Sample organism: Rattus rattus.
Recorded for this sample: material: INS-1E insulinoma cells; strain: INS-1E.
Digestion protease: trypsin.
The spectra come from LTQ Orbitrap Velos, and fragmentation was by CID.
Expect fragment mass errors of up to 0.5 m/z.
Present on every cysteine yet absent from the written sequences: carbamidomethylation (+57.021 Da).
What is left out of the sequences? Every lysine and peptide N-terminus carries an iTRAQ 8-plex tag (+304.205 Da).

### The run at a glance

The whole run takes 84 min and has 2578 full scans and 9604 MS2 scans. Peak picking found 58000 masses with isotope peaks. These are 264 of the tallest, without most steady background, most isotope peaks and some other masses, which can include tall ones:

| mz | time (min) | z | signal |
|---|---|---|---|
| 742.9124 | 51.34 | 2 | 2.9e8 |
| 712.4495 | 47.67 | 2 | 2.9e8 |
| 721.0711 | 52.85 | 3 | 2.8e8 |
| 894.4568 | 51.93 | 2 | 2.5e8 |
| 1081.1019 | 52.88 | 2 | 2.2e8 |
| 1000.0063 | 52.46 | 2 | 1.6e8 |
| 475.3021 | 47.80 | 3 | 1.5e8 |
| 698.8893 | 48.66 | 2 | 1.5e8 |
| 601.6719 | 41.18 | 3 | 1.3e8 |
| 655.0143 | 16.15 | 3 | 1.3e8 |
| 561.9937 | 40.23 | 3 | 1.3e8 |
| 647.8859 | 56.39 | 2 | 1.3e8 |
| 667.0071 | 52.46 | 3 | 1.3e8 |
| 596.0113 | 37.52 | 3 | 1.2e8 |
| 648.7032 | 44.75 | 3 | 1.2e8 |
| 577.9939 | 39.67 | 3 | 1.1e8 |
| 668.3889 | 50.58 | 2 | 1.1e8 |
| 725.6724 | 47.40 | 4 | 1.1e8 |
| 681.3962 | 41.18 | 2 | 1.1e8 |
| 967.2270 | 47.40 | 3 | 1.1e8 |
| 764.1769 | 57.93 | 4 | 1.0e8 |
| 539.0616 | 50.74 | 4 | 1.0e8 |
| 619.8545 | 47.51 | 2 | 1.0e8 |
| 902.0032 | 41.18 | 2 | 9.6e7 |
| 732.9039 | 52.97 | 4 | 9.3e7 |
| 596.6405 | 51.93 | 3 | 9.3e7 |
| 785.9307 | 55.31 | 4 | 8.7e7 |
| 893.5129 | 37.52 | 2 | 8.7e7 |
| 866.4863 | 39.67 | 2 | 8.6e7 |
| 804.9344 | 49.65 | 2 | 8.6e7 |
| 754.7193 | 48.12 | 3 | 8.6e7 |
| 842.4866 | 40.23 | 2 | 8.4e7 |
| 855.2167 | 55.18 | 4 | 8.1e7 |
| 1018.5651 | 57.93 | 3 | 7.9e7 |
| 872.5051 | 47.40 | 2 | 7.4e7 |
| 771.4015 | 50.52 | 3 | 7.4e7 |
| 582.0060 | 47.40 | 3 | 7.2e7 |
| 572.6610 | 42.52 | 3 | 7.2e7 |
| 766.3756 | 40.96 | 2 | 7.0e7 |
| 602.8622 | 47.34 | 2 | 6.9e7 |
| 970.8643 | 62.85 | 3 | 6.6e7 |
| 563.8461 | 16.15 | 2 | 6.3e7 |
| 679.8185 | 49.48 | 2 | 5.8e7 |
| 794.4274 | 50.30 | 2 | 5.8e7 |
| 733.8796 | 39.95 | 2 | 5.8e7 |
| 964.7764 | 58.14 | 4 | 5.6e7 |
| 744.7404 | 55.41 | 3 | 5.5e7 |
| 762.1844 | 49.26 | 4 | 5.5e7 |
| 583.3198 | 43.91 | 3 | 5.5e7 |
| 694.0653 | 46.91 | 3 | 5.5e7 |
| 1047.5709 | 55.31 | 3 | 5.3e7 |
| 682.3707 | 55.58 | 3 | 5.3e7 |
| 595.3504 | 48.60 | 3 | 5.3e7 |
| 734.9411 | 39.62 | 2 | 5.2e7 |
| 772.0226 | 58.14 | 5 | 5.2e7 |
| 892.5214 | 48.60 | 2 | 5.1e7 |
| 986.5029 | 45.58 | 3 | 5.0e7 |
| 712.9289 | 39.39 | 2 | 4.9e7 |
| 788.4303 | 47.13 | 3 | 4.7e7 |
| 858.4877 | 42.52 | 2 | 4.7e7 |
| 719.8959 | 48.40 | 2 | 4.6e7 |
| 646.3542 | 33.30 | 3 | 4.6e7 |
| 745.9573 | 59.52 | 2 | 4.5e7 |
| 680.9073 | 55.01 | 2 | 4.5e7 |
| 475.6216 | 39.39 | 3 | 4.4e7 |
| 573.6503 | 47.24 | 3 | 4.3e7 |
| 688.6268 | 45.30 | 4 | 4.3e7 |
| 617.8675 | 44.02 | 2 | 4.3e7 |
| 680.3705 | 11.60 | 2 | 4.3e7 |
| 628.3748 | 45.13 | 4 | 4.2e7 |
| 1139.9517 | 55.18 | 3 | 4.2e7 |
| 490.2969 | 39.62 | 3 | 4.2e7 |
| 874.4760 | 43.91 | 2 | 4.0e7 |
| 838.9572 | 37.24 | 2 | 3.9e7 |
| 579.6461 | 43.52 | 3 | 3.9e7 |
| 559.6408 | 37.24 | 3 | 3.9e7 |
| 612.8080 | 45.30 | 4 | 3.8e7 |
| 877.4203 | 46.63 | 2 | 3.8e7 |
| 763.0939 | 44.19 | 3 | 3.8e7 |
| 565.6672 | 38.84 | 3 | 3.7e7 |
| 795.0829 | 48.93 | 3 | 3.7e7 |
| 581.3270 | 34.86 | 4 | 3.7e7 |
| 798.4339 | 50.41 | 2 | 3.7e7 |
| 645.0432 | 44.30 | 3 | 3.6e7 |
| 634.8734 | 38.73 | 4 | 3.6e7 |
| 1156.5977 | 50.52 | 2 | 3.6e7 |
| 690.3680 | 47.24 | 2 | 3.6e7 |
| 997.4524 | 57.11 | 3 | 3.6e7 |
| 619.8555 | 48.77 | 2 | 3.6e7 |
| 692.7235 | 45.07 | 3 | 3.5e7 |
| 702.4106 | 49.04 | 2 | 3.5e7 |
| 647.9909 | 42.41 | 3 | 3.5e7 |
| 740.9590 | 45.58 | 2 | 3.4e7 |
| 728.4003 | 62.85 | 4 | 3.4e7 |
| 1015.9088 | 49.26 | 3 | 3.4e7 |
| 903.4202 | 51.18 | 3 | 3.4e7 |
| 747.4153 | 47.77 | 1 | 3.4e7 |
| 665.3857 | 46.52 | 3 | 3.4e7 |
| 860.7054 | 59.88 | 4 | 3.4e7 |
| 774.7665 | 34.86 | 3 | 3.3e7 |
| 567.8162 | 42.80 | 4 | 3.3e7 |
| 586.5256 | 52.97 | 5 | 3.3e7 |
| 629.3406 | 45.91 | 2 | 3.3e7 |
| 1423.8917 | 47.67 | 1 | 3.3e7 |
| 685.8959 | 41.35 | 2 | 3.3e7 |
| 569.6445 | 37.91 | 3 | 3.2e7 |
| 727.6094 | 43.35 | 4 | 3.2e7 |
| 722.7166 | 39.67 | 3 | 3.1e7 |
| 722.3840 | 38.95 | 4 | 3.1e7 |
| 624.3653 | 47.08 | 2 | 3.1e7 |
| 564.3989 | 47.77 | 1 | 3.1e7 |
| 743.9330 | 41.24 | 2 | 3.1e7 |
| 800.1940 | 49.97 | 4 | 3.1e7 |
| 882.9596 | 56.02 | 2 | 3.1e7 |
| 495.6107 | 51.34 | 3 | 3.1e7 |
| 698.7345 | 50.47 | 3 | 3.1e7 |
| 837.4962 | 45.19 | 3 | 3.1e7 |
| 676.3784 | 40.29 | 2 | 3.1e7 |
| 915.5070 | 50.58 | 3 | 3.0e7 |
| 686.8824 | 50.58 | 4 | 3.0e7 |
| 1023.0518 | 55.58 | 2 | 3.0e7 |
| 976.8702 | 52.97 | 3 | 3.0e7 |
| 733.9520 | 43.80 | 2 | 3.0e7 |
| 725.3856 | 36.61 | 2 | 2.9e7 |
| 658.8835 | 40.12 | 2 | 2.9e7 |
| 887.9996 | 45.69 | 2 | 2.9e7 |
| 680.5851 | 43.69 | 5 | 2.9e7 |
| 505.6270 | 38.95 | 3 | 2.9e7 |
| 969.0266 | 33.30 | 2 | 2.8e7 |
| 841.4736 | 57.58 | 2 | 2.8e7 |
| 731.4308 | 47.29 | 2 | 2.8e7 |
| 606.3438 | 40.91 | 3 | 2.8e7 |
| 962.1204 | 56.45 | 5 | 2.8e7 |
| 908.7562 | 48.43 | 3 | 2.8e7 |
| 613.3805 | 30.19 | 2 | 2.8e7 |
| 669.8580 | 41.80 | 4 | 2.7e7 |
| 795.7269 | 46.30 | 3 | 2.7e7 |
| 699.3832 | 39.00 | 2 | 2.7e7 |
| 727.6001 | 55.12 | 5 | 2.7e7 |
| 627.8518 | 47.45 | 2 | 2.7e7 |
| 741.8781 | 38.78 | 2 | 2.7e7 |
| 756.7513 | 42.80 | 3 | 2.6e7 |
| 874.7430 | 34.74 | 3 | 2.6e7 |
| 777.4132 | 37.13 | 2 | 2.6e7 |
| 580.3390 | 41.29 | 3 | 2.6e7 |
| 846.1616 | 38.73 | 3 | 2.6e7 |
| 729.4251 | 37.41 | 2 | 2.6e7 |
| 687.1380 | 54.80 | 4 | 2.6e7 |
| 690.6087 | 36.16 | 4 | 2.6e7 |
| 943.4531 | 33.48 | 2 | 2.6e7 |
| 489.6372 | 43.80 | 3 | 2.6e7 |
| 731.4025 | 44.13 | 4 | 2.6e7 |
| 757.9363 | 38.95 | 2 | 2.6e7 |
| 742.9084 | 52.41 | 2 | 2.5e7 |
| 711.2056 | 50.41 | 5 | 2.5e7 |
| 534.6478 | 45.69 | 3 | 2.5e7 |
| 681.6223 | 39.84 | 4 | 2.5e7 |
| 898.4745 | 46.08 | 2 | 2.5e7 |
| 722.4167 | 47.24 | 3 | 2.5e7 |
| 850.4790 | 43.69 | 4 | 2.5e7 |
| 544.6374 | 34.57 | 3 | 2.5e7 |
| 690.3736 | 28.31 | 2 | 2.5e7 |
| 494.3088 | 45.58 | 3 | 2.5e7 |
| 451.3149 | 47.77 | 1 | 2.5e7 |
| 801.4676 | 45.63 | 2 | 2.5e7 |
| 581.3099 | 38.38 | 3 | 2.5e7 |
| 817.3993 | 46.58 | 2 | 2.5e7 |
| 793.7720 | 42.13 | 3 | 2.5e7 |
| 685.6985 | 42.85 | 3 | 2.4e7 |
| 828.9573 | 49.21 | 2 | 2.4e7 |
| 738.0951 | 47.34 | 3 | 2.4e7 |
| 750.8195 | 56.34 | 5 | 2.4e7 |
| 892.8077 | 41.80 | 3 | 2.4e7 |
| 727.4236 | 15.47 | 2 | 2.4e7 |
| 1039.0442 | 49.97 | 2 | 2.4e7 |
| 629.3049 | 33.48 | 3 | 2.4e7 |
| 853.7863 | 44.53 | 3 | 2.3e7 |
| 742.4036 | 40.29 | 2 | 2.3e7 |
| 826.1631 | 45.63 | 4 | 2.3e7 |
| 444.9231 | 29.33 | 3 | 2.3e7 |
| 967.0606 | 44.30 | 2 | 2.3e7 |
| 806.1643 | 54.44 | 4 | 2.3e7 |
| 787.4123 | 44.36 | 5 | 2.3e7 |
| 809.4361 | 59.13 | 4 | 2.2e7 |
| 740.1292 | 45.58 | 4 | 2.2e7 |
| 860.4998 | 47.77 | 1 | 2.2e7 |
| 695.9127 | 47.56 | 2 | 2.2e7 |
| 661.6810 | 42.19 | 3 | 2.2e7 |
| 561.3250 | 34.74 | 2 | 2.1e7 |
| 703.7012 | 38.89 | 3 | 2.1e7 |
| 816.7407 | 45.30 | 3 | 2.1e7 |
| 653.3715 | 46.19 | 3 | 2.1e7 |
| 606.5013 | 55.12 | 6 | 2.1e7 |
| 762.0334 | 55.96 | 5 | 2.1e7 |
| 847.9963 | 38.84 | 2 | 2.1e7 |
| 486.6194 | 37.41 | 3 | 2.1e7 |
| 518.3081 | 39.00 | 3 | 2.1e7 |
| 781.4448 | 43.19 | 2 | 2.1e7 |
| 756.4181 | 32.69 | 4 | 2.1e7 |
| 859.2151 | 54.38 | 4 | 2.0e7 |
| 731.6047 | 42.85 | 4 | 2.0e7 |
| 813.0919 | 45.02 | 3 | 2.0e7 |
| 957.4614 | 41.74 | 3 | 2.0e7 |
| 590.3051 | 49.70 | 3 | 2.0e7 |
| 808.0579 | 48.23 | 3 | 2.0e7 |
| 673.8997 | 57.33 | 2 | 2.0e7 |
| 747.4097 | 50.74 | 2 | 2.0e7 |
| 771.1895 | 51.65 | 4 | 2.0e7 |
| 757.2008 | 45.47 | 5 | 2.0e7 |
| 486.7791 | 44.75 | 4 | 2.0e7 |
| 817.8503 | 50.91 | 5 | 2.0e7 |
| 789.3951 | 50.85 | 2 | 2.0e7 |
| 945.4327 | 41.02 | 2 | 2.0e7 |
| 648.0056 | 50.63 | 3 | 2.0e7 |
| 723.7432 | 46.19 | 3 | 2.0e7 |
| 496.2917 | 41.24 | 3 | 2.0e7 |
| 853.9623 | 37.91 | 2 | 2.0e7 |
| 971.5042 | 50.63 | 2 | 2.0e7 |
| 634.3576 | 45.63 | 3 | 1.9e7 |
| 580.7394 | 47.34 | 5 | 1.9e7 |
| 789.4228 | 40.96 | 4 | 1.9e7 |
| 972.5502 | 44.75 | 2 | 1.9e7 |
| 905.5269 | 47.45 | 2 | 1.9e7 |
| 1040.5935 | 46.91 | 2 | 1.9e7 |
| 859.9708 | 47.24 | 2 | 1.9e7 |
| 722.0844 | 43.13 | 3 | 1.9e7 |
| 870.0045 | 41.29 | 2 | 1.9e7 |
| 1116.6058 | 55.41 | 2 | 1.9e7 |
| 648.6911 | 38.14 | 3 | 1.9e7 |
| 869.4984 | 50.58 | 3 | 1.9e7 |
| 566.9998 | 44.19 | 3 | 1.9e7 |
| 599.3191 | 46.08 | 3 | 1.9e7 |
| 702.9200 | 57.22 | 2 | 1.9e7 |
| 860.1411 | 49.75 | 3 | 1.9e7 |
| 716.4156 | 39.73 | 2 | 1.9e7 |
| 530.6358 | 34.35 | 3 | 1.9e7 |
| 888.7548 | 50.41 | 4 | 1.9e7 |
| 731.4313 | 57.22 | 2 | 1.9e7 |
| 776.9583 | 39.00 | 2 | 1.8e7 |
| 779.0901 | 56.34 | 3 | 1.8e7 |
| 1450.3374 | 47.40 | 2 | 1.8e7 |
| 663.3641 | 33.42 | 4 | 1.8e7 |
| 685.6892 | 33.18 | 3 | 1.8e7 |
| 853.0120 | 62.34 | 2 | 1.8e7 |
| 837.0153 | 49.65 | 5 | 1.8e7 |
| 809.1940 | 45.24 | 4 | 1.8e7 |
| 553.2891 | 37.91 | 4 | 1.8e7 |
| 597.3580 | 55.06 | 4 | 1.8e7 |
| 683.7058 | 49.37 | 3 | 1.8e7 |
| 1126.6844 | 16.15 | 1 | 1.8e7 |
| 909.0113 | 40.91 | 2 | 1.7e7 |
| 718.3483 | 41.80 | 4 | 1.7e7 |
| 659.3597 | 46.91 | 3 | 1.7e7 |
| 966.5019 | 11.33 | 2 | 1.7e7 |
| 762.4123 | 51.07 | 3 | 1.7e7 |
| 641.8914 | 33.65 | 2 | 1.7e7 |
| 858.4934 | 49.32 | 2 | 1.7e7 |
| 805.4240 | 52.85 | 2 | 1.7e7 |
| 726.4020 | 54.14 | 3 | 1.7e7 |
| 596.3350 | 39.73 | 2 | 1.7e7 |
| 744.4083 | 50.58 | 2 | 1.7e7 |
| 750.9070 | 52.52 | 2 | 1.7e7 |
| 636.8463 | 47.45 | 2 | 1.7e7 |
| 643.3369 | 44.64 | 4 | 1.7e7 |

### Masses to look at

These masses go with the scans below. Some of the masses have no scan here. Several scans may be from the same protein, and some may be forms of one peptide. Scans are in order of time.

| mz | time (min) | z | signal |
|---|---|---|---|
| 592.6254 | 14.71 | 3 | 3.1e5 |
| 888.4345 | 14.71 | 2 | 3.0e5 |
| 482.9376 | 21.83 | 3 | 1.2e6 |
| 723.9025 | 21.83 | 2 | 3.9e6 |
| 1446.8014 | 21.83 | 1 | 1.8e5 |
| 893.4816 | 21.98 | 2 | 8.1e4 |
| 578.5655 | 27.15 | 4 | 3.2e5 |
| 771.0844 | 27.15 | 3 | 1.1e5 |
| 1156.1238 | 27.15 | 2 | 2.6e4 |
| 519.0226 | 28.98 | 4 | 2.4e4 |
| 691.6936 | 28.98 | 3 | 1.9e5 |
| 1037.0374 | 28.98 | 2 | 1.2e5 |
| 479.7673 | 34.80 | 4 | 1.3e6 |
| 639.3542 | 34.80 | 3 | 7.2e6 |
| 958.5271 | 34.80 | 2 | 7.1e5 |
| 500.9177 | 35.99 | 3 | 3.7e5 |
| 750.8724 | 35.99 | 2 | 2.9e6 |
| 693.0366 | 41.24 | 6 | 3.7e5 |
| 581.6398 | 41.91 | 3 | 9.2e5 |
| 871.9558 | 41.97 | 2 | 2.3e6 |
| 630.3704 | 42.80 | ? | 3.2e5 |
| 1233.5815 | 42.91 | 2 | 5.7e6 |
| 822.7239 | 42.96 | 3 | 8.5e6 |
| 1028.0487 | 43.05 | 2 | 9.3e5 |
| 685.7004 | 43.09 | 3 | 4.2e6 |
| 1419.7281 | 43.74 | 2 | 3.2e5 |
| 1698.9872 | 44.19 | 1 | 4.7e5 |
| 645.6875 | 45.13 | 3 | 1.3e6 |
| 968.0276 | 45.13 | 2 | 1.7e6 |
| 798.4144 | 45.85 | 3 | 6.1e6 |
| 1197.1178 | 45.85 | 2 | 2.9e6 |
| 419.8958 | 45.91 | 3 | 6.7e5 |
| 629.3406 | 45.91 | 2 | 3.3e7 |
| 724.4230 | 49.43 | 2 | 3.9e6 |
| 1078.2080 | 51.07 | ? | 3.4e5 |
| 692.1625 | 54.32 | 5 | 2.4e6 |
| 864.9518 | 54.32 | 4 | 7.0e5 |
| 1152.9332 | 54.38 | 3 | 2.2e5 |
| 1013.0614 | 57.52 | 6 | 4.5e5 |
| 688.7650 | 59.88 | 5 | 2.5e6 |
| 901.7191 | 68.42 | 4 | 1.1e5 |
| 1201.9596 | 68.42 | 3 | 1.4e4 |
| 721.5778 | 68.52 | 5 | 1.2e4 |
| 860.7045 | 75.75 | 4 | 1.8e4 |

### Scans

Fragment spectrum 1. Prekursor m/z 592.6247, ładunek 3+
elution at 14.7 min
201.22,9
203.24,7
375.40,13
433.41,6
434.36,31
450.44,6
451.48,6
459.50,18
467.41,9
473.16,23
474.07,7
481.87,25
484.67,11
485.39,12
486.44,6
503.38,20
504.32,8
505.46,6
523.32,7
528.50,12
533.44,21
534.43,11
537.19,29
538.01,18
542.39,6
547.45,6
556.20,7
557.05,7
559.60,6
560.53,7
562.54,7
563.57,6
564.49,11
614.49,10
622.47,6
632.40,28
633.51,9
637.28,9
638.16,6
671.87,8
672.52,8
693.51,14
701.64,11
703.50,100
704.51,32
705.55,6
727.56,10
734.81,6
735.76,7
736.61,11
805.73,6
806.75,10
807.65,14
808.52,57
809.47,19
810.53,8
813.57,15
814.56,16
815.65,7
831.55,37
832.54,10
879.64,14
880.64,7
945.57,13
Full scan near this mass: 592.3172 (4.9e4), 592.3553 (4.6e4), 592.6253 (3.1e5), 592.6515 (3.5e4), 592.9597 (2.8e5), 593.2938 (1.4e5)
Suggested sequence: EVCDHQAEQLSR (0.99)
Protein: Sperm antigen with calponin homology and coiled-coil domains 1 (Specc1, A0A0G2K5D7, Rattus norvegicus)
Explained peaks:
375.40  y3
503.38  y4
632.40  y5
703.50  y6
831.55  y7
542.39  y9^2
622.47  y10^2
671.87  y11^2
434.36  b1
533.44  b2
693.51  b3
808.52  b4
945.57  b5
637.28  b8^2
701.64  b9^2
813.57  y7-H2O
814.56  y7-NH3
528.50  b6-H2O^2
504.32  y4 M+1
633.51  y5 M+1
704.51  y6 M+1
809.47  b4 M+1
815.65  y7-NH3 M+1
832.54  y7 M+1

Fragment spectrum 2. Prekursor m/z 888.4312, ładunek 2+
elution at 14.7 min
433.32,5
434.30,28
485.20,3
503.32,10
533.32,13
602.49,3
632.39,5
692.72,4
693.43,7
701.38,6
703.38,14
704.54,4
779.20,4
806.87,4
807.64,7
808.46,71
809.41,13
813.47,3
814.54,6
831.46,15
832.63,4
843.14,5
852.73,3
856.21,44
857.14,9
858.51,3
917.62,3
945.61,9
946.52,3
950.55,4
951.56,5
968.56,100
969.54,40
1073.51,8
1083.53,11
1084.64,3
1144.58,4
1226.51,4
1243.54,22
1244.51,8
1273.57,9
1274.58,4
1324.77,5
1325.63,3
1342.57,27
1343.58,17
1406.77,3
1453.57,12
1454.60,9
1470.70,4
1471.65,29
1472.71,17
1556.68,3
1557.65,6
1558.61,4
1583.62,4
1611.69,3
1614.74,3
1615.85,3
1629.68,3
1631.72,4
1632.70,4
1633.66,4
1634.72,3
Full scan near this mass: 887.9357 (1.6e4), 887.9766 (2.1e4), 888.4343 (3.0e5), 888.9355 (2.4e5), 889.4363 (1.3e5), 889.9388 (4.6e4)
Same neutral mass as scan 1, in a different charge state and at about the same time. Recurring here: scan 1's b2, b3, b4, b5, y4, y5, y6 and y7.
Suggested sequence: EVCDHQAEQLSR (0.99)
Protein: Sperm antigen with calponin homology and coiled-coil domains 1 (Specc1, A0A0G2K5D7, Rattus norvegicus)
Explained peaks:
503.32  y4
632.39  y5
703.38  y6
831.46  y7
968.56  y8
1083.53  y9
1243.54  y10
1342.57  y11
434.30  b1
533.32  b2
693.43  b3
808.46  b4
945.61  b5
1073.51  b6
1144.58  b7
1273.57  b8
813.47  y7-H2O
950.55  y8-H2O
951.56  y8-NH3
1226.51  y10-NH3
704.54  y6 M+1
809.41  b4 M+1
832.63  y7 M+1
946.52  b5 M+1
969.54  y8 M+1
1084.64  y9 M+1
1244.51  y10 M+1
1274.58  b8 M+1
1343.58  y11 M+1

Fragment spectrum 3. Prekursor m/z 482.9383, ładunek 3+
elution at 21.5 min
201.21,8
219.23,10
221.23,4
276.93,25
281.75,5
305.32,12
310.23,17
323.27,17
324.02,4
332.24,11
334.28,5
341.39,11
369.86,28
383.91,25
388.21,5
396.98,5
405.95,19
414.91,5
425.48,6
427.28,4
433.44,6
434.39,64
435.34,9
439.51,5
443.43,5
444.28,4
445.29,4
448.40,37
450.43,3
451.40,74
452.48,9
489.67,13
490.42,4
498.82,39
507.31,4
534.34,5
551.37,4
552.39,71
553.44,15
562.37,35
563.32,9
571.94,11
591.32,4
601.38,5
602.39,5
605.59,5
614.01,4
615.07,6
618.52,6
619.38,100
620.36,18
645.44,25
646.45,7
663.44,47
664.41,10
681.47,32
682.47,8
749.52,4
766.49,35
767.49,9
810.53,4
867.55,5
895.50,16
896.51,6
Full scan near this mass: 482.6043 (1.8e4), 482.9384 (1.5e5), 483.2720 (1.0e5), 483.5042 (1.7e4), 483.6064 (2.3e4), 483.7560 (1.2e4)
Suggested sequence: EQGFETK (0.99)
Protein: Adenosine kinase (Adk, Q64640, Rattus norvegicus)
Explained peaks:
451.40  y1
552.39  y2
276.93  y2^2
681.47  y3
341.39  y3^2
414.91  y4^2
443.43  y5^2
507.31  y6^2
562.37  b2
619.38  b3
310.23  b3^2
766.49  b4
383.91  b4^2
895.50  b5
448.40  b5^2
498.82  b6^2
433.44  y1-H2O
663.44  y3-H2O
810.53  y4-H2O
405.95  y4-H2O^2
601.38  b3-H2O
591.32  a3
452.48  y1 M+1
553.44  y2 M+1
563.32  b2 M+1
620.36  b3 M+1
682.47  y3 M+1
767.49  b4 M+1
896.51  b5 M+1

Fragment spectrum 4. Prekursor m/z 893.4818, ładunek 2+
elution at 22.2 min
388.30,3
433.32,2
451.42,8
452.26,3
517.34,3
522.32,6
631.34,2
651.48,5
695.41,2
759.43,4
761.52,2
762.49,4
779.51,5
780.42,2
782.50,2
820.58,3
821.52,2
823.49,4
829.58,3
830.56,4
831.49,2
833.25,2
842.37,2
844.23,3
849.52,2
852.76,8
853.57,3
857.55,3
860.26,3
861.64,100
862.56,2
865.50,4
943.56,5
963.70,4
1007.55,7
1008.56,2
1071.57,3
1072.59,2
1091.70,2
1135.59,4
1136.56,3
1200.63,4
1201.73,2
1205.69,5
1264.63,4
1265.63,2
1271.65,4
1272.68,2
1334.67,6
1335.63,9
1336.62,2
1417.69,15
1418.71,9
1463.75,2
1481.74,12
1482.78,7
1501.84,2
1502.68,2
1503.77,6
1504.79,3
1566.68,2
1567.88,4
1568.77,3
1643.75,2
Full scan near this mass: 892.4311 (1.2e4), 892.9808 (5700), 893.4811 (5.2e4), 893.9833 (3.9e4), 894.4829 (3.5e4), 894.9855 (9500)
Suggested sequence: M(+15.99)ENQALQEAK (0.99)
Protein: Brefeldin A-inhibited guanine nucleotide-exchange protein 1 (Arfgef1, D4A631, Rattus norvegicus)
Explained peaks:
451.42  y1
522.32  y2
651.48  y3
779.51  y4
963.70  y6
1091.70  y7
1205.69  y8
1334.67  y9
823.49  b4
1007.55  b6
1135.59  b7
1264.63  b8
1335.63  b9
761.52  y4-H2O
762.49  y4-NH3
780.42  y4 M+1
1008.56  b6 M+1
1136.56  b7 M+1
1265.63  b8 M+1
1336.62  b9 M+1

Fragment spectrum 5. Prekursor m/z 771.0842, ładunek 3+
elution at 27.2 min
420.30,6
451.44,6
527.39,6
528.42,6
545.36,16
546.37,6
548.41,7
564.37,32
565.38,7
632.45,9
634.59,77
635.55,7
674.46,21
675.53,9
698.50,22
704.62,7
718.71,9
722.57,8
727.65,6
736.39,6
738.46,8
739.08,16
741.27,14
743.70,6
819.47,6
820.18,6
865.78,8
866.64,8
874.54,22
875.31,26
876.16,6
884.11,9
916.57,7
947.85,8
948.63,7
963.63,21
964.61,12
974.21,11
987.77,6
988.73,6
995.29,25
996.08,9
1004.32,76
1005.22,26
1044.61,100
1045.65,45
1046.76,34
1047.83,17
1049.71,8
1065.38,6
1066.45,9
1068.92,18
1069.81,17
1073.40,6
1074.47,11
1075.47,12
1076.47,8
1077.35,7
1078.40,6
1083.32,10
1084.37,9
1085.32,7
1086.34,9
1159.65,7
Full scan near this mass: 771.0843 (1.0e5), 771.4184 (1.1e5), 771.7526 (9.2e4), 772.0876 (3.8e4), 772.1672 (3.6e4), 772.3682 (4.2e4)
Suggested sequence: GSDRKDGALEEQIER (0.99)
Protein: Nuclear cap-binding protein subunit 1 (Ncbp1, Q56A27, Rattus norvegicus)
Explained peaks:
545.36  y4
674.46  y5
916.57  y7
1044.61  y9
1159.65  y10
874.54  y12^2
564.37  b3
634.59  b6^2
698.50  b8^2
819.47  b10^2
884.11  b11^2
1004.32  b13^2
527.39  y4-H2O
565.38  b3 M+1
675.53  y5 M+1
1045.65  y9 M+1

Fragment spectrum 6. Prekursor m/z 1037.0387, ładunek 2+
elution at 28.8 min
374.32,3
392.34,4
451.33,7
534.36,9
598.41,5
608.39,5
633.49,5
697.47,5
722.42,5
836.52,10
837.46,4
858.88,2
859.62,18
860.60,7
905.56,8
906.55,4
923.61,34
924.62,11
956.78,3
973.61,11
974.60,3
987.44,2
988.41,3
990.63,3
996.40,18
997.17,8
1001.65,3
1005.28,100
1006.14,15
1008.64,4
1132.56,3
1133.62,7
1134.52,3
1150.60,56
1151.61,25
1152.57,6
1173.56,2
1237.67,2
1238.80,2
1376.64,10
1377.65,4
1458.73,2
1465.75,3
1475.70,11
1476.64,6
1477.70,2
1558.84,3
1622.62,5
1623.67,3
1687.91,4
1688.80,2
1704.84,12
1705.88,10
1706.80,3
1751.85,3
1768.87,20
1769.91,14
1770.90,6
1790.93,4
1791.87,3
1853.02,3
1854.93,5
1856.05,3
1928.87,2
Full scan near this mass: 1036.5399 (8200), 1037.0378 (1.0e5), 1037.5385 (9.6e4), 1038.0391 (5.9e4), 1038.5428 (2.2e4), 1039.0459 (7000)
Suggested sequence: SSENNSLNPEVM(+15.99)K (0.99)
Protein: Chromodomain Y-like protein (Cdyl, Q6AYK9, Rattus norvegicus)
Explained peaks:
598.41  y2
697.47  y3
923.61  y5
1237.67  y8
1465.75  y10
392.34  b1
608.39  b3
722.42  b4
836.52  b5
1376.64  b10
1475.70  b11
1622.62  b12
1458.73  b11-NH3
1008.64  a7
905.56  y5-H2O or b6-H2O
1150.60  y7 or b8
837.46  b5 M+1
924.62  y5 M+1
1238.80  y8 M+1
1377.65  b10 M+1
1476.64  b11 M+1
1623.67  b12 M+1

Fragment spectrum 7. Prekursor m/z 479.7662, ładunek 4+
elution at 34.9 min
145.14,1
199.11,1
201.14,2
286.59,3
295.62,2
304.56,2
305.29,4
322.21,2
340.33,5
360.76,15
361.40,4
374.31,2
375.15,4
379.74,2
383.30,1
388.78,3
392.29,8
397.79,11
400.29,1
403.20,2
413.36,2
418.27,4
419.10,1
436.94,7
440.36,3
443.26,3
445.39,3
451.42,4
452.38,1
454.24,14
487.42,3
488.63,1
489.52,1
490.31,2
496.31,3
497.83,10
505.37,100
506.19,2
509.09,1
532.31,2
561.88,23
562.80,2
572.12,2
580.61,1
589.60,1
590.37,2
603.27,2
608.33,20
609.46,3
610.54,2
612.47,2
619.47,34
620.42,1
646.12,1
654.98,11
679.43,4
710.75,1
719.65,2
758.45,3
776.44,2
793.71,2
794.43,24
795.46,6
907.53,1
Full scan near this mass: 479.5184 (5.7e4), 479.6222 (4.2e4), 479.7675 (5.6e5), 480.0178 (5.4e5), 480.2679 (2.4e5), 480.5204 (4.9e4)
Suggested sequence: SSEADISSDLRK (0.99)
Protein: Histone PARylation factor 1 (Hpf1, A0A8I6AFC5, Rattus norvegicus)
Explained peaks:
360.76  y3^2
418.27  y4^2
505.37  y6^2
561.88  y7^2
619.47  y8^2
654.98  y9^2
719.65  y10^2
392.29  b1
608.33  b3
679.43  b4
794.43  b5
397.79  b5^2
907.53  b6
454.24  b6^2
497.83  b7^2
445.39  b6-H2O^2
532.31  b8-H2O^2
609.46  b3 M+1
795.46  b5 M+1

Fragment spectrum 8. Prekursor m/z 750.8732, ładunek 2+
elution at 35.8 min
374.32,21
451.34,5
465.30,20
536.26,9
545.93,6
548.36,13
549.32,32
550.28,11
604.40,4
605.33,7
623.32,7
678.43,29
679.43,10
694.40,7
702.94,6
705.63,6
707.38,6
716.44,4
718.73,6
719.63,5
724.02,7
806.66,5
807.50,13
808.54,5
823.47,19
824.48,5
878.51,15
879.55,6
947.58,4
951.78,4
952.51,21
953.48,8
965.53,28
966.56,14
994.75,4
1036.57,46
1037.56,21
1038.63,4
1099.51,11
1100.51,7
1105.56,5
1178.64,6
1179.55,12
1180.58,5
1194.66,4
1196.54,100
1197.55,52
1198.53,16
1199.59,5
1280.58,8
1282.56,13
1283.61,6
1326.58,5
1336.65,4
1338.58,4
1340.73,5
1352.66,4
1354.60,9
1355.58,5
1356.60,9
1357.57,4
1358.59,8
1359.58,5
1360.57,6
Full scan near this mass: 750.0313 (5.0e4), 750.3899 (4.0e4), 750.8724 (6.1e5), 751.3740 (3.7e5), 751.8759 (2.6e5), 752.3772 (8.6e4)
Suggested sequence: CASAEEFVQR (0.99)
Protein: Pre-mRNA-splicing factor ATP-dependent RNA helicase DHX16 (Dhx16, A0A9K3Y7B8, Rattus norvegicus)
Explained peaks:
549.32  y4
678.43  y5
807.50  y6
878.51  y7
965.53  y8
1036.57  y9
465.30  b1
536.26  b2
623.32  b3
694.40  b4
823.47  b5
952.51  b6
1099.51  b7
1326.58  b9
947.58  y8-H2O
605.33  b3-H2O
550.28  y4 M+1
679.43  y5 M+1
808.54  y6 M+1
824.48  b5 M+1
879.55  y7 M+1
953.48  b6 M+1
966.56  y8 M+1
1037.56  y9 M+1
1100.51  b7 M+1

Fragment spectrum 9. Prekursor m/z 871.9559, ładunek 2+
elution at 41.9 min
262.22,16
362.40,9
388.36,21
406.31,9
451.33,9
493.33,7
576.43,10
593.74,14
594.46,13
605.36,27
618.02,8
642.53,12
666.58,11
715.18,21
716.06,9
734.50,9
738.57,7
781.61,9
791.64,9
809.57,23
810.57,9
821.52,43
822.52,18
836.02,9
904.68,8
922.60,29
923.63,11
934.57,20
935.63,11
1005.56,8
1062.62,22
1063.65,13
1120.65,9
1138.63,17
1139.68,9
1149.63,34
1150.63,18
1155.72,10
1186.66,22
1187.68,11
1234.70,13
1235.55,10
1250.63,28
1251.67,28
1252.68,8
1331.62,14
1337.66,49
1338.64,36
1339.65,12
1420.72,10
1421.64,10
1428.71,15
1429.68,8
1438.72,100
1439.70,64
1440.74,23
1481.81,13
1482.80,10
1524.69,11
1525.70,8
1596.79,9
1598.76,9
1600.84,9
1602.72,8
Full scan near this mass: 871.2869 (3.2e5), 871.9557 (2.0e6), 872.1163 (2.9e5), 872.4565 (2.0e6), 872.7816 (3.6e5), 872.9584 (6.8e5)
Suggested sequence: TSTSGAISELTESR (0.99)
Protein: Sperm antigen with calponin homology and coiled-coil domains 1 (Specc1, A0A0G2K5D7, Rattus norvegicus)
Explained peaks:
262.22  y2
605.36  y5
734.50  y6
821.52  y7
934.57  y8
1005.56  y9
1062.62  y10
1149.63  y11
1250.63  y12
1337.66  y13
406.31  b1
493.33  b2
594.46  b3
738.57  b5
809.57  b6
922.60  b7
1138.63  b9
1251.67  b10
1481.81  b12
576.43  b3-H2O
904.68  b7-H2O
1120.65  b9-H2O
810.57  b6 M+1
822.52  y7 M+1
923.63  b7 M+1
935.63  y8 M+1
1063.65  y10 M+1
1139.68  b9 M+1
1150.63  y11 M+1
1252.68  b10 M+1
1338.64  y13 M+1
1482.80  b12 M+1

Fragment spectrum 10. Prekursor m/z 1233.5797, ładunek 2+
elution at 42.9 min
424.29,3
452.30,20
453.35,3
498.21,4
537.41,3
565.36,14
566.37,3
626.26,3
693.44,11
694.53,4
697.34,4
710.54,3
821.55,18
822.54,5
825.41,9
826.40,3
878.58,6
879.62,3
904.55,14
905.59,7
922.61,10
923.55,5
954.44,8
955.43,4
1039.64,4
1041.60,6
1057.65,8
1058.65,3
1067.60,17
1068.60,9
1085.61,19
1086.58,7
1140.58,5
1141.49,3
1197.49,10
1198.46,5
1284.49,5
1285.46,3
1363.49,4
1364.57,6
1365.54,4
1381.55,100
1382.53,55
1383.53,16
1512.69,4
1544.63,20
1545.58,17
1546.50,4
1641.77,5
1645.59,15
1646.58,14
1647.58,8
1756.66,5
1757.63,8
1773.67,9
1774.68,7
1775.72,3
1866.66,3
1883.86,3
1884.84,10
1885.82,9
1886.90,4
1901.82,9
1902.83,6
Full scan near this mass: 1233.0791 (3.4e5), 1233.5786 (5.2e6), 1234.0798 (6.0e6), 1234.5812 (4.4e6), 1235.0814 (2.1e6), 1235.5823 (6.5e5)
Suggested sequence: FIQQTYPSGGEEQAQYCR (0.99)
Protein: Programmed cell death 6-interacting protein (Pdcd6ip, Q9QZA2, Rattus norvegicus)
Explained peaks:
498.21  y3
626.26  y4
697.34  y5
825.41  y6
954.44  y7
1140.58  y9
1197.49  y10
1284.49  y11
1381.55  y12
1544.63  y13
1645.59  y14
1773.67  y15
1901.82  y16
452.30  b1
565.36  b2
693.44  b3
821.55  b4
922.61  b5
1085.61  b6
1512.69  b11
1641.77  b12
1363.49  y12-H2O
1364.57  y12-NH3
1756.66  y15-NH3
1883.86  y16-H2O
1884.84  y16-NH3
904.55  b5-H2O
1067.60  b6-H2O
424.29  a1
537.41  a2
1057.65  a6
453.35  b1 M+1
566.37  b2 M+1
694.53  b3 M+1
822.54  b4 M+1
826.40  y6 M+1
923.55  b5 M+1
955.43  y7 M+1
1086.58  b6 M+1
1141.49  y9 M+1
1198.46  y10 M+1
1285.46  y11 M+1
1365.54  y12-NH3 M+1
1382.53  y12 M+1
1545.58  y13 M+1
1646.58  y14 M+1
1774.68  y15 M+1
1885.82  y16-NH3 M+1
1902.83  y16 M+1

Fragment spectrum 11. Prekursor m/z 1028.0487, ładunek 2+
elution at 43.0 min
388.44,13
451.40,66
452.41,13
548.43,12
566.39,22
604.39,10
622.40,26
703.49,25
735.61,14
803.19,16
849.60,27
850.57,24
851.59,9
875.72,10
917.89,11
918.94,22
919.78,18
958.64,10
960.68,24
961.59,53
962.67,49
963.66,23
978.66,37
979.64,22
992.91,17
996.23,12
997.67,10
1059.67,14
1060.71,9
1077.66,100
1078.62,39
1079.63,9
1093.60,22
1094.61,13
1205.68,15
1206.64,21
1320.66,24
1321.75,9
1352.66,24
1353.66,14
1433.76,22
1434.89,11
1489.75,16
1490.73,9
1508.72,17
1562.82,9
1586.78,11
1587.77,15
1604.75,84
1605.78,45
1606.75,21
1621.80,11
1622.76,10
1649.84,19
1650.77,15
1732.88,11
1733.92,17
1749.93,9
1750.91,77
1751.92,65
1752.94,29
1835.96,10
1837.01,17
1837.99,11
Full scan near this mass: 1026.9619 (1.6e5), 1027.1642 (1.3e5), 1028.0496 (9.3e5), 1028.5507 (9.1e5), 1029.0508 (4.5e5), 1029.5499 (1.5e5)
Suggested sequence: TSELNLDQFHDK (0.99)
Protein: Calnexin (Canx, P35565, Rattus norvegicus)
Explained peaks:
451.40  y1
566.39  y2
703.49  y3
978.66  y5
1093.60  y6
1206.64  y7
1320.66  y8
1433.76  y9
1562.82  y10
1649.84  y11
622.40  b3
735.61  b4
849.60  b5
1077.66  b7
1205.68  b8
1352.66  b9
1489.75  b10
1604.75  b11
803.19  b11^2
548.43  y2-H2O
960.68  y5-H2O
961.59  y5-NH3
604.39  b3-H2O
1059.67  b7-H2O
1586.78  b11-H2O
1587.77  b11-NH3
452.41  y1 M+1
979.64  y5 M+1
1060.71  b7-H2O M+1
1078.62  b7 M+1
1094.61  y6 M+1
1321.75  y8 M+1
1353.66  b9 M+1
1434.89  y9 M+1
1490.73  b10 M+1
1605.78  b11 M+1
1650.77  y11 M+1

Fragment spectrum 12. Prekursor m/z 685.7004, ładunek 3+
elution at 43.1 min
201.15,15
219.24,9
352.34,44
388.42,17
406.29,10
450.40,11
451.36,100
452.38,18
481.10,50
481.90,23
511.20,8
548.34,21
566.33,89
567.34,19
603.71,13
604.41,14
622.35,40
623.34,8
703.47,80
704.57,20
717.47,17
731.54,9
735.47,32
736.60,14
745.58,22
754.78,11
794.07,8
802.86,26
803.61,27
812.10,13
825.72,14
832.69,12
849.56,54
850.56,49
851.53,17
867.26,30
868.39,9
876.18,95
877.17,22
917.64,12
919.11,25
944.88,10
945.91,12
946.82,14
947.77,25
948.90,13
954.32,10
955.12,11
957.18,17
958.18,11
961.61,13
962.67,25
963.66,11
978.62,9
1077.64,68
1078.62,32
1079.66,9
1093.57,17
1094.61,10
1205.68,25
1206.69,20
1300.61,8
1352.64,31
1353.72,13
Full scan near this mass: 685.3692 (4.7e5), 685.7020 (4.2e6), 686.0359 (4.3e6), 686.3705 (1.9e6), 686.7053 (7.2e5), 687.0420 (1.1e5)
Same neutral mass as scan 11, at another charge and at about the same time. Recurring here: scan 11's b8, b9, b11^2, y1, y2, y3, y5 and y6.
Suggested sequence: TSELNLDQFHDK (0.99)
Protein: Calnexin (Canx, P35565, Rattus norvegicus)
Explained peaks:
451.36  y1
566.33  y2
703.47  y3
352.34  y3^2
850.56  y4
978.62  y5
1093.57  y6
825.72  y11^2
406.29  b1
622.35  b3
735.47  b4
849.56  b5
962.67  b6
1077.64  b7
1205.68  b8
1352.64  b9
745.58  b10^2
802.86  b11^2
548.34  y2-H2O
794.07  b11-H2O^2
603.71  b8^2 or y7^2
717.47  y9^2 or b4-H2O
452.38  y1 M+1
567.34  y2 M+1
623.34  b3 M+1
704.57  y3 M+1
736.60  b4 M+1
851.53  y4 M+1
963.66  b6 M+1
1078.62  b7 M+1
1094.61  y6 M+1
1353.72  b9 M+1

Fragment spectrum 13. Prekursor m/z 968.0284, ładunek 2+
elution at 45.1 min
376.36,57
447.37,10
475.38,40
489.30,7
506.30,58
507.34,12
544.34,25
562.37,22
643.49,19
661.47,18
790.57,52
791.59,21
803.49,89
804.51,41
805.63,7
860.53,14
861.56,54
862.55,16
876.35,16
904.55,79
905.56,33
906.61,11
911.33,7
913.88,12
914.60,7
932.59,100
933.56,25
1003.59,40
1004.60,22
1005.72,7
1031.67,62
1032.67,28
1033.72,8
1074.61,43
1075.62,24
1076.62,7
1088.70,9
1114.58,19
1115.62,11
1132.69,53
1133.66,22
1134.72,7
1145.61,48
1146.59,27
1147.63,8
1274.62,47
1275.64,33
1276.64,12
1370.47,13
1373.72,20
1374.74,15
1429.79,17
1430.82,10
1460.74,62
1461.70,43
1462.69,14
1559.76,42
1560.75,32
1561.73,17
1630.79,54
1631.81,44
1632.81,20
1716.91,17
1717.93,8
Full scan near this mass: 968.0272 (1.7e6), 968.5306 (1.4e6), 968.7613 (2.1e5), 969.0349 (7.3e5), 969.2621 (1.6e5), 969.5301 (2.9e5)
Suggested sequence: AVSVEAAVTPAEPYAR (0.99)
Protein: Transmembrane protein 132A (Tmem132a, Q80WF4, Rattus norvegicus)
Explained peaks:
506.30  y4
803.49  y7
904.55  y8
1003.59  y9
1074.61  y10
1145.61  y11
1274.62  y12
1373.72  y13
1460.74  y14
1559.76  y15
376.36  b1
475.38  b2
562.37  b3
661.47  b4
790.57  b5
861.56  b6
932.59  b7
1031.67  b8
1132.69  b9
1429.79  b12
489.30  y4-NH3
544.34  b3-H2O
643.49  b4-H2O
914.60  b7-H2O
447.37  a2
507.34  y4 M+1
791.59  b5 M+1
804.51  y7 M+1
862.55  b6 M+1
905.56  y8 M+1
933.56  b7 M+1
1004.60  y9 M+1
1032.67  b8 M+1
1075.62  y10 M+1
1133.66  b9 M+1
1146.59  y11 M+1
1275.64  y12 M+1
1374.74  y13 M+1
1430.82  b12 M+1
1461.70  y14 M+1
1560.75  y15 M+1

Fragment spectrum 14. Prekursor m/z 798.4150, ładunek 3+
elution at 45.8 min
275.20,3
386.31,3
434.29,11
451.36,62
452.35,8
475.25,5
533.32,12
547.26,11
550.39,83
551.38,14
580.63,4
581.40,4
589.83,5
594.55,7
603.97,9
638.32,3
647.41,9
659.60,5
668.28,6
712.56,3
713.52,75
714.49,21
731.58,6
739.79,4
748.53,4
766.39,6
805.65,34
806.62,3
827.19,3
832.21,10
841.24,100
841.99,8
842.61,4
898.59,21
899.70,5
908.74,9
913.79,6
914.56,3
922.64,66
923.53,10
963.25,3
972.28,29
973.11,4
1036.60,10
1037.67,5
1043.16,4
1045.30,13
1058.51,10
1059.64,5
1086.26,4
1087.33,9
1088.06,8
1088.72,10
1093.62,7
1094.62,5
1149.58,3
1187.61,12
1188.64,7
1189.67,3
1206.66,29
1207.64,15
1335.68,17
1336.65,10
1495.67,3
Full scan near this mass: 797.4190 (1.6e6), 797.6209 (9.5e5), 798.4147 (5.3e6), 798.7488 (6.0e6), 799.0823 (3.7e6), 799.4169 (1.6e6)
Suggested sequence: EVNFQNGIECGGAYVK (0.99)
Protein: Calnexin (Canx, P35565, Rattus norvegicus)
Explained peaks:
451.36  y1
550.39  y2
713.52  y3
898.59  y6
1058.51  y7
1187.61  y8
594.55  y8^2
434.29  b1
533.32  b2
647.41  b3
1036.60  b6
1093.62  b7
547.26  b7^2
1206.66  b8
603.97  b8^2
1335.68  b9
668.28  b9^2
1495.67  b10
748.53  b10^2
805.65  b12^2
841.24  b13^2
922.64  b14^2
972.28  b15^2
832.21  b13-H2O^2
452.35  y1 M+1
551.38  y2 M+1
714.49  y3 M+1
899.70  y6 M+1
1037.67  b6 M+1
1059.64  y7 M+1
1094.62  b7 M+1
1207.64  b8 M+1
1336.65  b9 M+1

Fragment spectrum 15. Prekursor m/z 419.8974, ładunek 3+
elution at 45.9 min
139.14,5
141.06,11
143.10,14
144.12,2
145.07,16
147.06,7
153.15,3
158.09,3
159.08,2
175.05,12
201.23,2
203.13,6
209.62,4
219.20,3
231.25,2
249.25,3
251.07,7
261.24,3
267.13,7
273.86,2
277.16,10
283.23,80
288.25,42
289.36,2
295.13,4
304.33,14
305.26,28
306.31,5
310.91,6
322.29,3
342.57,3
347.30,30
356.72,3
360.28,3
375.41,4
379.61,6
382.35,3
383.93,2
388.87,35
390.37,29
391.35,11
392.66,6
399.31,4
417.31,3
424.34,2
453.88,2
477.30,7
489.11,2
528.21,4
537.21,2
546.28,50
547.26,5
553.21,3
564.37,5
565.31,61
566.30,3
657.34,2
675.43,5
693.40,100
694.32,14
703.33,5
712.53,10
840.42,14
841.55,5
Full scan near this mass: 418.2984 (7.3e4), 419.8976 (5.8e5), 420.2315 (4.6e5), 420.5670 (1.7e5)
Suggested sequence: LM(+15.99)FEELR (0.99)
Protein: RNA-splicing ligase RtcB homolog (Rtcb, Q6AYT3, Rattus norvegicus)
Explained peaks:
175.05  y1
288.25  y2
417.31  y3
546.28  y4
273.86  y4^2
693.40  y5
347.30  y5^2
840.42  y6
565.31  b2
283.23  b2^2
712.53  b3
158.09  y1-NH3
399.31  y3-H2O
390.37  a1
566.30  b2 M+1
694.32  y5 M+1

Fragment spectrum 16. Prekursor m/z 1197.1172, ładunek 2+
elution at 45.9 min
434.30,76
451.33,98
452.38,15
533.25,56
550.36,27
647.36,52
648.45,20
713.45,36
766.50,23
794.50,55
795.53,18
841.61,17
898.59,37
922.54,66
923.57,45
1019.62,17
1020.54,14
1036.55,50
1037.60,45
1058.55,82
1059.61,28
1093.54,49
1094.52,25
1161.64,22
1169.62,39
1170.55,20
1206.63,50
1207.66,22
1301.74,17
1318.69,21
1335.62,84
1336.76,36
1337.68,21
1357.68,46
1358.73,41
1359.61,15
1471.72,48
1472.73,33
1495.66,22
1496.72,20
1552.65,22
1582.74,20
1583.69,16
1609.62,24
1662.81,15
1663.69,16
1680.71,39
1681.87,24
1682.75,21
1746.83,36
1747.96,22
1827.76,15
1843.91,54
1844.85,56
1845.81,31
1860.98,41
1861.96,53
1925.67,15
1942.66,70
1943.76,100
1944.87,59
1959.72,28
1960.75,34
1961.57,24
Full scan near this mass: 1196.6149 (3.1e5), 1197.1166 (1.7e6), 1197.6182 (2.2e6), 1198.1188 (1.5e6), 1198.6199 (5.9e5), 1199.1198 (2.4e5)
Same neutral mass as scan 14, in a different charge state and at about the same time. The peaks in common include scan 14's b8, b9, b10, y1, y2, y3, y6 and y7.
Suggested sequence: EVNFQNGIECGGAYVK (0.99)
Protein: Calnexin (Canx, P35565, Rattus norvegicus)
Explained peaks:
451.33  y1
550.36  y2
713.45  y3
841.61  y5
898.59  y6
1058.55  y7
1357.68  y10
1471.72  y11
1746.83  y13
1860.98  y14
1959.72  y15
434.30  b1
533.25  b2
647.36  b3
794.50  b4
922.54  b5
1036.55  b6
1093.54  b7
1206.63  b8
1335.62  b9
1495.66  b10
1552.65  b11
1609.62  b12
1680.71  b13
1843.91  b14
1582.74  y12-NH3
1019.62  b6-NH3
1318.69  b9-NH3
1662.81  b13-H2O
766.50  y4-H2O or a4
452.38  y1 M+1
648.45  b3 M+1
795.53  b4 M+1
923.57  b5 M+1
1059.61  y7 M+1
1094.52  b7 M+1
1207.66  b8 M+1
1336.76  b9 M+1
1358.73  y10 M+1
1472.73  y11 M+1
1496.72  b10 M+1
1583.69  y12-NH3 M+1
1663.69  b13-H2O M+1
1681.87  b13 M+1
1747.96  y13 M+1
1844.85  b14 M+1
1861.96  y14 M+1
1960.75  y15 M+1

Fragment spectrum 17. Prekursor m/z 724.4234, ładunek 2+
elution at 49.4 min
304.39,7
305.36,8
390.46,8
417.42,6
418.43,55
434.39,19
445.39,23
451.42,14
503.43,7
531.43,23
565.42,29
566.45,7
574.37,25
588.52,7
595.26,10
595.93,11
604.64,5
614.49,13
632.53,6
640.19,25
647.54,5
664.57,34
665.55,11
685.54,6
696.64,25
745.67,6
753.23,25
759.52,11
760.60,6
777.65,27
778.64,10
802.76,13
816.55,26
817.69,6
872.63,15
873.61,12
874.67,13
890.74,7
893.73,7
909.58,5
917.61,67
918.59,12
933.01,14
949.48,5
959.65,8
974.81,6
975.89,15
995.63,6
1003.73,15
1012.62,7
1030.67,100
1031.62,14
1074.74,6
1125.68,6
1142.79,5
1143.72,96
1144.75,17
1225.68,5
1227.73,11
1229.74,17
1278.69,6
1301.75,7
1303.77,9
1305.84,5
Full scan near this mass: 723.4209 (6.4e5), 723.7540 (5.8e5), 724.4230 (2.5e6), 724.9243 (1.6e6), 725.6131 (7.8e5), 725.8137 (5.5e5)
Suggested sequence: LLTLEEAQAR (0.99)
Protein: Rho GTPase activating protein 32 (Arhgap32, A0ABK0LN08, Rattus norvegicus)
Explained peaks:
445.39  y4
574.37  y5
816.55  y7
917.61  y8
1030.67  y9
418.43  b1
531.43  b2
632.53  b3
745.67  b4
874.67  b5
1003.73  b6
1074.74  b7
685.54  y6-H2O
1012.62  y9-H2O
614.49  b3-H2O
390.46  a1
503.43  a2
604.64  a3
817.69  y7 M+1
918.59  y8 M+1
1031.62  y9 M+1

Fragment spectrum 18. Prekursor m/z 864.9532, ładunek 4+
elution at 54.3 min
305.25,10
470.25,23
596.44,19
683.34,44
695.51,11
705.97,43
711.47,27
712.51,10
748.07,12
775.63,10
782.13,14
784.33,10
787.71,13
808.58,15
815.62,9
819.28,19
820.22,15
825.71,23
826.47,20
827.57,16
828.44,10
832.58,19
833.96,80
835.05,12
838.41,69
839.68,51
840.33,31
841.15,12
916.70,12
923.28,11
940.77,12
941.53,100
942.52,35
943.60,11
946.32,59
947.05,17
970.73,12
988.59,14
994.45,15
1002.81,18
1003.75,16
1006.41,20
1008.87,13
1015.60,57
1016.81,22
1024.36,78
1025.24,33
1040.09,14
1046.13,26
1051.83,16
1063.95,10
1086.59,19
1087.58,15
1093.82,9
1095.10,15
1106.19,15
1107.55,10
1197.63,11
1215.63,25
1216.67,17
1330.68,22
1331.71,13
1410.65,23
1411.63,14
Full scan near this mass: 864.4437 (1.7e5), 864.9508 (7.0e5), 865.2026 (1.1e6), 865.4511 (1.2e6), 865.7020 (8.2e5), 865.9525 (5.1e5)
Suggested sequence: SFGTEDRPTDRPIPPRDEVFEYIIFR (0.99)
Protein: LSM14A mRNA processing body assembly factor (Lsm14a, A0A0G2JUK2, Rattus norvegicus)
Explained peaks:
711.47  y5
840.33  y6
1086.59  y8
1215.63  y9
1330.68  y10
946.32  y15^2
1024.36  y16^2
683.34  y16^3
787.71  y19^3
839.68  y20^3
596.44  b3
941.53  b6
1410.65  b10
705.97  b10^2
1063.95  b16^2
1046.13  b24^3
1197.63  y9-H2O
832.58  b12^2 or y13-NH3^2
712.51  y5 M+1
942.52  b6 M+1
1087.58  y8 M+1
1216.67  y9 M+1
1331.71  y10 M+1
1411.63  b10 M+1

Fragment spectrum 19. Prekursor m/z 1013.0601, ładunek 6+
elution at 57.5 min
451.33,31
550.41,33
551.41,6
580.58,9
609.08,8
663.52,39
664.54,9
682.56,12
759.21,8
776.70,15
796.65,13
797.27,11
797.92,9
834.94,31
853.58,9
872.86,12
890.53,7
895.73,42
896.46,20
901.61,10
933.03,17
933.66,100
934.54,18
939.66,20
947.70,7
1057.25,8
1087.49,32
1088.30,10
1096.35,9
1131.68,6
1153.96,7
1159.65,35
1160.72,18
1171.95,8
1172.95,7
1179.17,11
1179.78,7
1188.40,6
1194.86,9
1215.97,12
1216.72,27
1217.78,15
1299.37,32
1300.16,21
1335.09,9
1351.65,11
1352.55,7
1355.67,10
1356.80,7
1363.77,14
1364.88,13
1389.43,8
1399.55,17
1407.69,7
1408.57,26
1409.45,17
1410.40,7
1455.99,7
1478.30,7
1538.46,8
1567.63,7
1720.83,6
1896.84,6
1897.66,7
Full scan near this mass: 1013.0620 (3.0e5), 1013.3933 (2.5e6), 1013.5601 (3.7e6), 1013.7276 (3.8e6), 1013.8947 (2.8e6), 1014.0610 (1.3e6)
Suggested sequence: unidentified

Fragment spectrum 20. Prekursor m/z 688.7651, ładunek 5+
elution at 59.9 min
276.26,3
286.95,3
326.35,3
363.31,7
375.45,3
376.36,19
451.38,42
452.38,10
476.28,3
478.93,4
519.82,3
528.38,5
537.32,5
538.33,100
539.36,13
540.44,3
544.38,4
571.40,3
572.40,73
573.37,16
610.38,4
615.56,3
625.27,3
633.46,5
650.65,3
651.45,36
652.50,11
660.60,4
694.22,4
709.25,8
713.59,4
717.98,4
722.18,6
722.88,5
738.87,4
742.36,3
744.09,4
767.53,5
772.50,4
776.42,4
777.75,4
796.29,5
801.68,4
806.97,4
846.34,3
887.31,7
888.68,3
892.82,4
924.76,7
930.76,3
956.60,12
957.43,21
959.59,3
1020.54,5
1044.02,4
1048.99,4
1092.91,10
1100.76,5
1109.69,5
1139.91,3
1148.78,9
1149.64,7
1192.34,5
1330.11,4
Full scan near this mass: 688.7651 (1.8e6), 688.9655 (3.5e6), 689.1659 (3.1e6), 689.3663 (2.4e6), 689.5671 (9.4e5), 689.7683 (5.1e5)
Suggested sequence: APVPTGEVYFADSFDRGSLSGW(+31.99)ILSK (0.30)
Protein: Calnexin (Canx, P35565, Rattus norvegicus), if the peptide is right
Explained peaks:
451.38  y1
538.33  y2
651.45  y3
376.36  b1
572.40  b3
956.60  b7
633.46  y3-H2O
1109.69  y7-NH3
1092.91  b18-NH3^2
1148.78  b19-H2O^2
544.38  a3
452.38  y1 M+1
539.36  y2 M+1
573.37  b3 M+1
652.50  y3 M+1

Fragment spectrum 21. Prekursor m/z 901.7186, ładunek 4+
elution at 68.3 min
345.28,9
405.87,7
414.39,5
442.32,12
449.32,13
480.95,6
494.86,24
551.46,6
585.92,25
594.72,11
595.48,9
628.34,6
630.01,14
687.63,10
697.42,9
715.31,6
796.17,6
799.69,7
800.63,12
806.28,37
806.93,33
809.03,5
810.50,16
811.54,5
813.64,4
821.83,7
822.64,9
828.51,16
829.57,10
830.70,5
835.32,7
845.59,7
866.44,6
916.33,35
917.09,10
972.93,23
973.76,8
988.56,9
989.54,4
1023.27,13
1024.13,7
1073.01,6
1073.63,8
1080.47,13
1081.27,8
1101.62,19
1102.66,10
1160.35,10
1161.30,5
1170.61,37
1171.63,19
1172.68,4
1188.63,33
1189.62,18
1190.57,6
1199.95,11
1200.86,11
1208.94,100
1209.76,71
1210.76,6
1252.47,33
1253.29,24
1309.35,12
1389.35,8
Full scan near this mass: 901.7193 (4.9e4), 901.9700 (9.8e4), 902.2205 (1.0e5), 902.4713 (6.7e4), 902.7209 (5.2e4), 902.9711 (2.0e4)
Suggested sequence: HGESICLSPCNTLAAVTDDFGRVILLDVAR (0.99)
Protein: Rab3 GTPase-activating protein non-catalytic subunit (Rab3gap2, Q5U1Z0, Rattus norvegicus)
Explained peaks:
345.28  y3
799.69  y7
630.01  y11^2
687.63  y12^2
916.33  y17^2
972.93  y18^2
1023.27  y19^2
1080.47  y20^2
1160.35  y21^2
1208.94  y22^2
806.28  y22^3
1252.47  y23^2
835.32  y23^3
442.32  b1
628.34  b3
715.31  b4
828.51  b5
988.56  b6
494.86  b6^2
1101.62  b7
551.46  b7^2
1188.63  b8
594.72  b8^2
697.42  b4-H2O
810.50  b5-H2O
1170.61  b8-H2O
414.39  a1
1073.63  a7
811.54  b5-H2O M+1
829.57  b5 M+1
989.54  b6 M+1
1102.66  b7 M+1
1171.63  b8-H2O M+1
1189.62  b8 M+1

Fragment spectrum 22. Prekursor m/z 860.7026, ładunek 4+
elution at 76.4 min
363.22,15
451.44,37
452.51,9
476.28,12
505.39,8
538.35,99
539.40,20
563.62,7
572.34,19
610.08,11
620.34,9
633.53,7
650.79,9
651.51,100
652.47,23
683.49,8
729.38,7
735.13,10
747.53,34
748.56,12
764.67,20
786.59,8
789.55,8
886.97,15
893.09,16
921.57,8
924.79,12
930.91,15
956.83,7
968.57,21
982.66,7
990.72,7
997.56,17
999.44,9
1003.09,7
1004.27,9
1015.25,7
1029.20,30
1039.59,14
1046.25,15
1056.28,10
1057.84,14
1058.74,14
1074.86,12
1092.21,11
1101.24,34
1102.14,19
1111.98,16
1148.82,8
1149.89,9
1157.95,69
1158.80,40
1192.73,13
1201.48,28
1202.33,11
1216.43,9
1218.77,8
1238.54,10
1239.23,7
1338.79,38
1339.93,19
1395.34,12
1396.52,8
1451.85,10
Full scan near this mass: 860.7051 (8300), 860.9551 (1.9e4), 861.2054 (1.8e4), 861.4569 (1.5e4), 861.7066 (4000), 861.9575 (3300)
Suggested sequence: APVPTGEVYFADSFDRGSLSGW(+31.99)ILSK (0.90)
Protein: Calnexin (Canx, P35565, Rattus norvegicus)
Explained peaks:
451.44  y1
538.35  y2
651.51  y3
764.67  y4
982.66  y5
1039.59  y6
620.34  y8^2
1111.98  y17^2
924.79  y22^3
572.34  b3
1218.77  b9
610.08  b9^2
1029.20  b16^2
1057.84  b17^2
1101.24  b18^2
1157.95  b19^2
1201.48  b20^2
1338.79  b22^2
1395.34  b23^2
1451.85  b24^2
633.53  y3-H2O
747.53  y4-NH3
1092.21  b18-H2O^2
1148.82  b19-H2O^2
452.51  y1 M+1
539.40  y2 M+1
652.47  y3 M+1
748.56  y4-NH3 M+1

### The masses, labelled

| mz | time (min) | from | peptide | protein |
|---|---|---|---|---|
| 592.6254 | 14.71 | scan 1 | EVCDHQAEQLSR | Specc1 |
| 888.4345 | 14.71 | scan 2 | EVCDHQAEQLSR | Specc1 |
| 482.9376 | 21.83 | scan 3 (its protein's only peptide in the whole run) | EQGFETK | Adk (rests on one peptide) |
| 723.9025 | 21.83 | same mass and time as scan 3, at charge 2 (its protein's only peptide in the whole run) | EQGFETK | Adk (rests on one peptide) |
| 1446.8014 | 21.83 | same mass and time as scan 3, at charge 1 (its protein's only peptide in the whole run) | EQGFETK | Adk (rests on one peptide) |
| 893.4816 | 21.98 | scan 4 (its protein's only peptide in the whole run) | M(+15.99)ENQALQEAK | Arfgef1 (rests on one peptide) |
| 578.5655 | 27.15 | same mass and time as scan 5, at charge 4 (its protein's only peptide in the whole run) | GSDRKDGALEEQIER | Ncbp1 (rests on one peptide) |
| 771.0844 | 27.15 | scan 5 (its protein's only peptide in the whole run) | GSDRKDGALEEQIER | Ncbp1 (rests on one peptide) |
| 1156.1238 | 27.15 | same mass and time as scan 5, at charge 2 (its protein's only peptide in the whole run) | GSDRKDGALEEQIER | Ncbp1 (rests on one peptide) |
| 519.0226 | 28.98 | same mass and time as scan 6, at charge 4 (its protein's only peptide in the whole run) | SSENNSLNPEVM(+15.99)K | Cdyl (rests on one peptide) |
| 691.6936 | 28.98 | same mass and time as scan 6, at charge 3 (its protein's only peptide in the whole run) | SSENNSLNPEVM(+15.99)K | Cdyl (rests on one peptide) |
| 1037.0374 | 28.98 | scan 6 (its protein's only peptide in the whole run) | SSENNSLNPEVM(+15.99)K | Cdyl (rests on one peptide) |
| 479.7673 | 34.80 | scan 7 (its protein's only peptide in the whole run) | SSEADISSDLRK | Hpf1 (rests on one peptide) |
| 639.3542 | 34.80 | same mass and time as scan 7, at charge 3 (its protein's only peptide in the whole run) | SSEADISSDLRK | Hpf1 (rests on one peptide) |
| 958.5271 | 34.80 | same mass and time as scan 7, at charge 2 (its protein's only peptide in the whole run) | SSEADISSDLRK | Hpf1 (rests on one peptide) |
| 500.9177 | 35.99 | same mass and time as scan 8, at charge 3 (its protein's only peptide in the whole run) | CASAEEFVQR | Dhx16 (rests on one peptide) |
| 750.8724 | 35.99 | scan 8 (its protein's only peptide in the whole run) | CASAEEFVQR | Dhx16 (rests on one peptide) |
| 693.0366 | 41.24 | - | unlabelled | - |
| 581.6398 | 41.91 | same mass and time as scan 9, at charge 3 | TSTSGAISELTESR | Specc1 |
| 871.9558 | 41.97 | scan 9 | TSTSGAISELTESR | Specc1 |
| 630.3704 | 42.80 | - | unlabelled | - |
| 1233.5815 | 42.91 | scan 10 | FIQQTYPSGGEEQAQYCR | Pdcd6ip |
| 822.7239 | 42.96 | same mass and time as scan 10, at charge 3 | FIQQTYPSGGEEQAQYCR | Pdcd6ip |
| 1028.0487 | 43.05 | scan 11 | TSELNLDQFHDK | Canx |
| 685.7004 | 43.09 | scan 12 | TSELNLDQFHDK | Canx |
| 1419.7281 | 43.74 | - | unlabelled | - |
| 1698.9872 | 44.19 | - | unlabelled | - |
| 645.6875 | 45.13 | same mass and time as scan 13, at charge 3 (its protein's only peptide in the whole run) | AVSVEAAVTPAEPYAR | Tmem132a (rests on one peptide) |
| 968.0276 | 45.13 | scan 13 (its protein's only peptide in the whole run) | AVSVEAAVTPAEPYAR | Tmem132a (rests on one peptide) |
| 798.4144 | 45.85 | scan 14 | EVNFQNGIECGGAYVK | Canx |
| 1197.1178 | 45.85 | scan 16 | EVNFQNGIECGGAYVK | Canx |
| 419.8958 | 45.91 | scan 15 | LM(+15.99)FEELR | Rtcb |
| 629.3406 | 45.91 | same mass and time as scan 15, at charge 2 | LM(+15.99)FEELR | Rtcb |
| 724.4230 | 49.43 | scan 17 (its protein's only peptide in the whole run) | LLTLEEAQAR | Arhgap32 (rests on one peptide) |
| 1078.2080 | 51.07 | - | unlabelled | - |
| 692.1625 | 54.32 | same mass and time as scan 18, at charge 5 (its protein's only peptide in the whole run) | SFGTEDRPTDRPIPPRDEVFEYIIFR | Lsm14a (rests on one peptide) |
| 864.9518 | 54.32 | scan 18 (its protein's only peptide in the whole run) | SFGTEDRPTDRPIPPRDEVFEYIIFR | Lsm14a (rests on one peptide) |
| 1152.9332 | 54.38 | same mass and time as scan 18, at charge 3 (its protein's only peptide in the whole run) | SFGTEDRPTDRPIPPRDEVFEYIIFR | Lsm14a (rests on one peptide) |
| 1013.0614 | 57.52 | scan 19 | unlabelled | - |
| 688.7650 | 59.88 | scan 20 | APVPTGEVYFADSFDRGSLSGW(+31.99)ILSK (only a guess) | Canx, if the peptide is right |
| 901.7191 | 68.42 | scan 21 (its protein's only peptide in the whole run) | HGESICLSPCNTLAAVTDDFGRVILLDVAR | Rab3gap2 (rests on one peptide) |
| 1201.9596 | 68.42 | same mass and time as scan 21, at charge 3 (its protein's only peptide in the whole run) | HGESICLSPCNTLAAVTDDFGRVILLDVAR | Rab3gap2 (rests on one peptide) |
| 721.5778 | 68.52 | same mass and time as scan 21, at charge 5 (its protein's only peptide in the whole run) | HGESICLSPCNTLAAVTDDFGRVILLDVAR | Rab3gap2 (rests on one peptide) |
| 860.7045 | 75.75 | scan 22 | APVPTGEVYFADSFDRGSLSGW(+31.99)ILSK | Canx |

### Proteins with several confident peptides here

- Scans 1, 2 and 9: 2 peptides of Sperm antigen with calponin homology and coiled-coil domains 1 (Specc1, A0A0G2K5D7, Rattus norvegicus). These scans cover residues 75-88 and 631-642 of its 1058 residues.
- Scans 11, 12, 14, 16 and 22: 3 peptides of Calnexin (Canx, P35565, Rattus norvegicus). These scans cover residues 63-88, 152-167 and 172-183 of its 591 residues. Scan 20 may belong here too.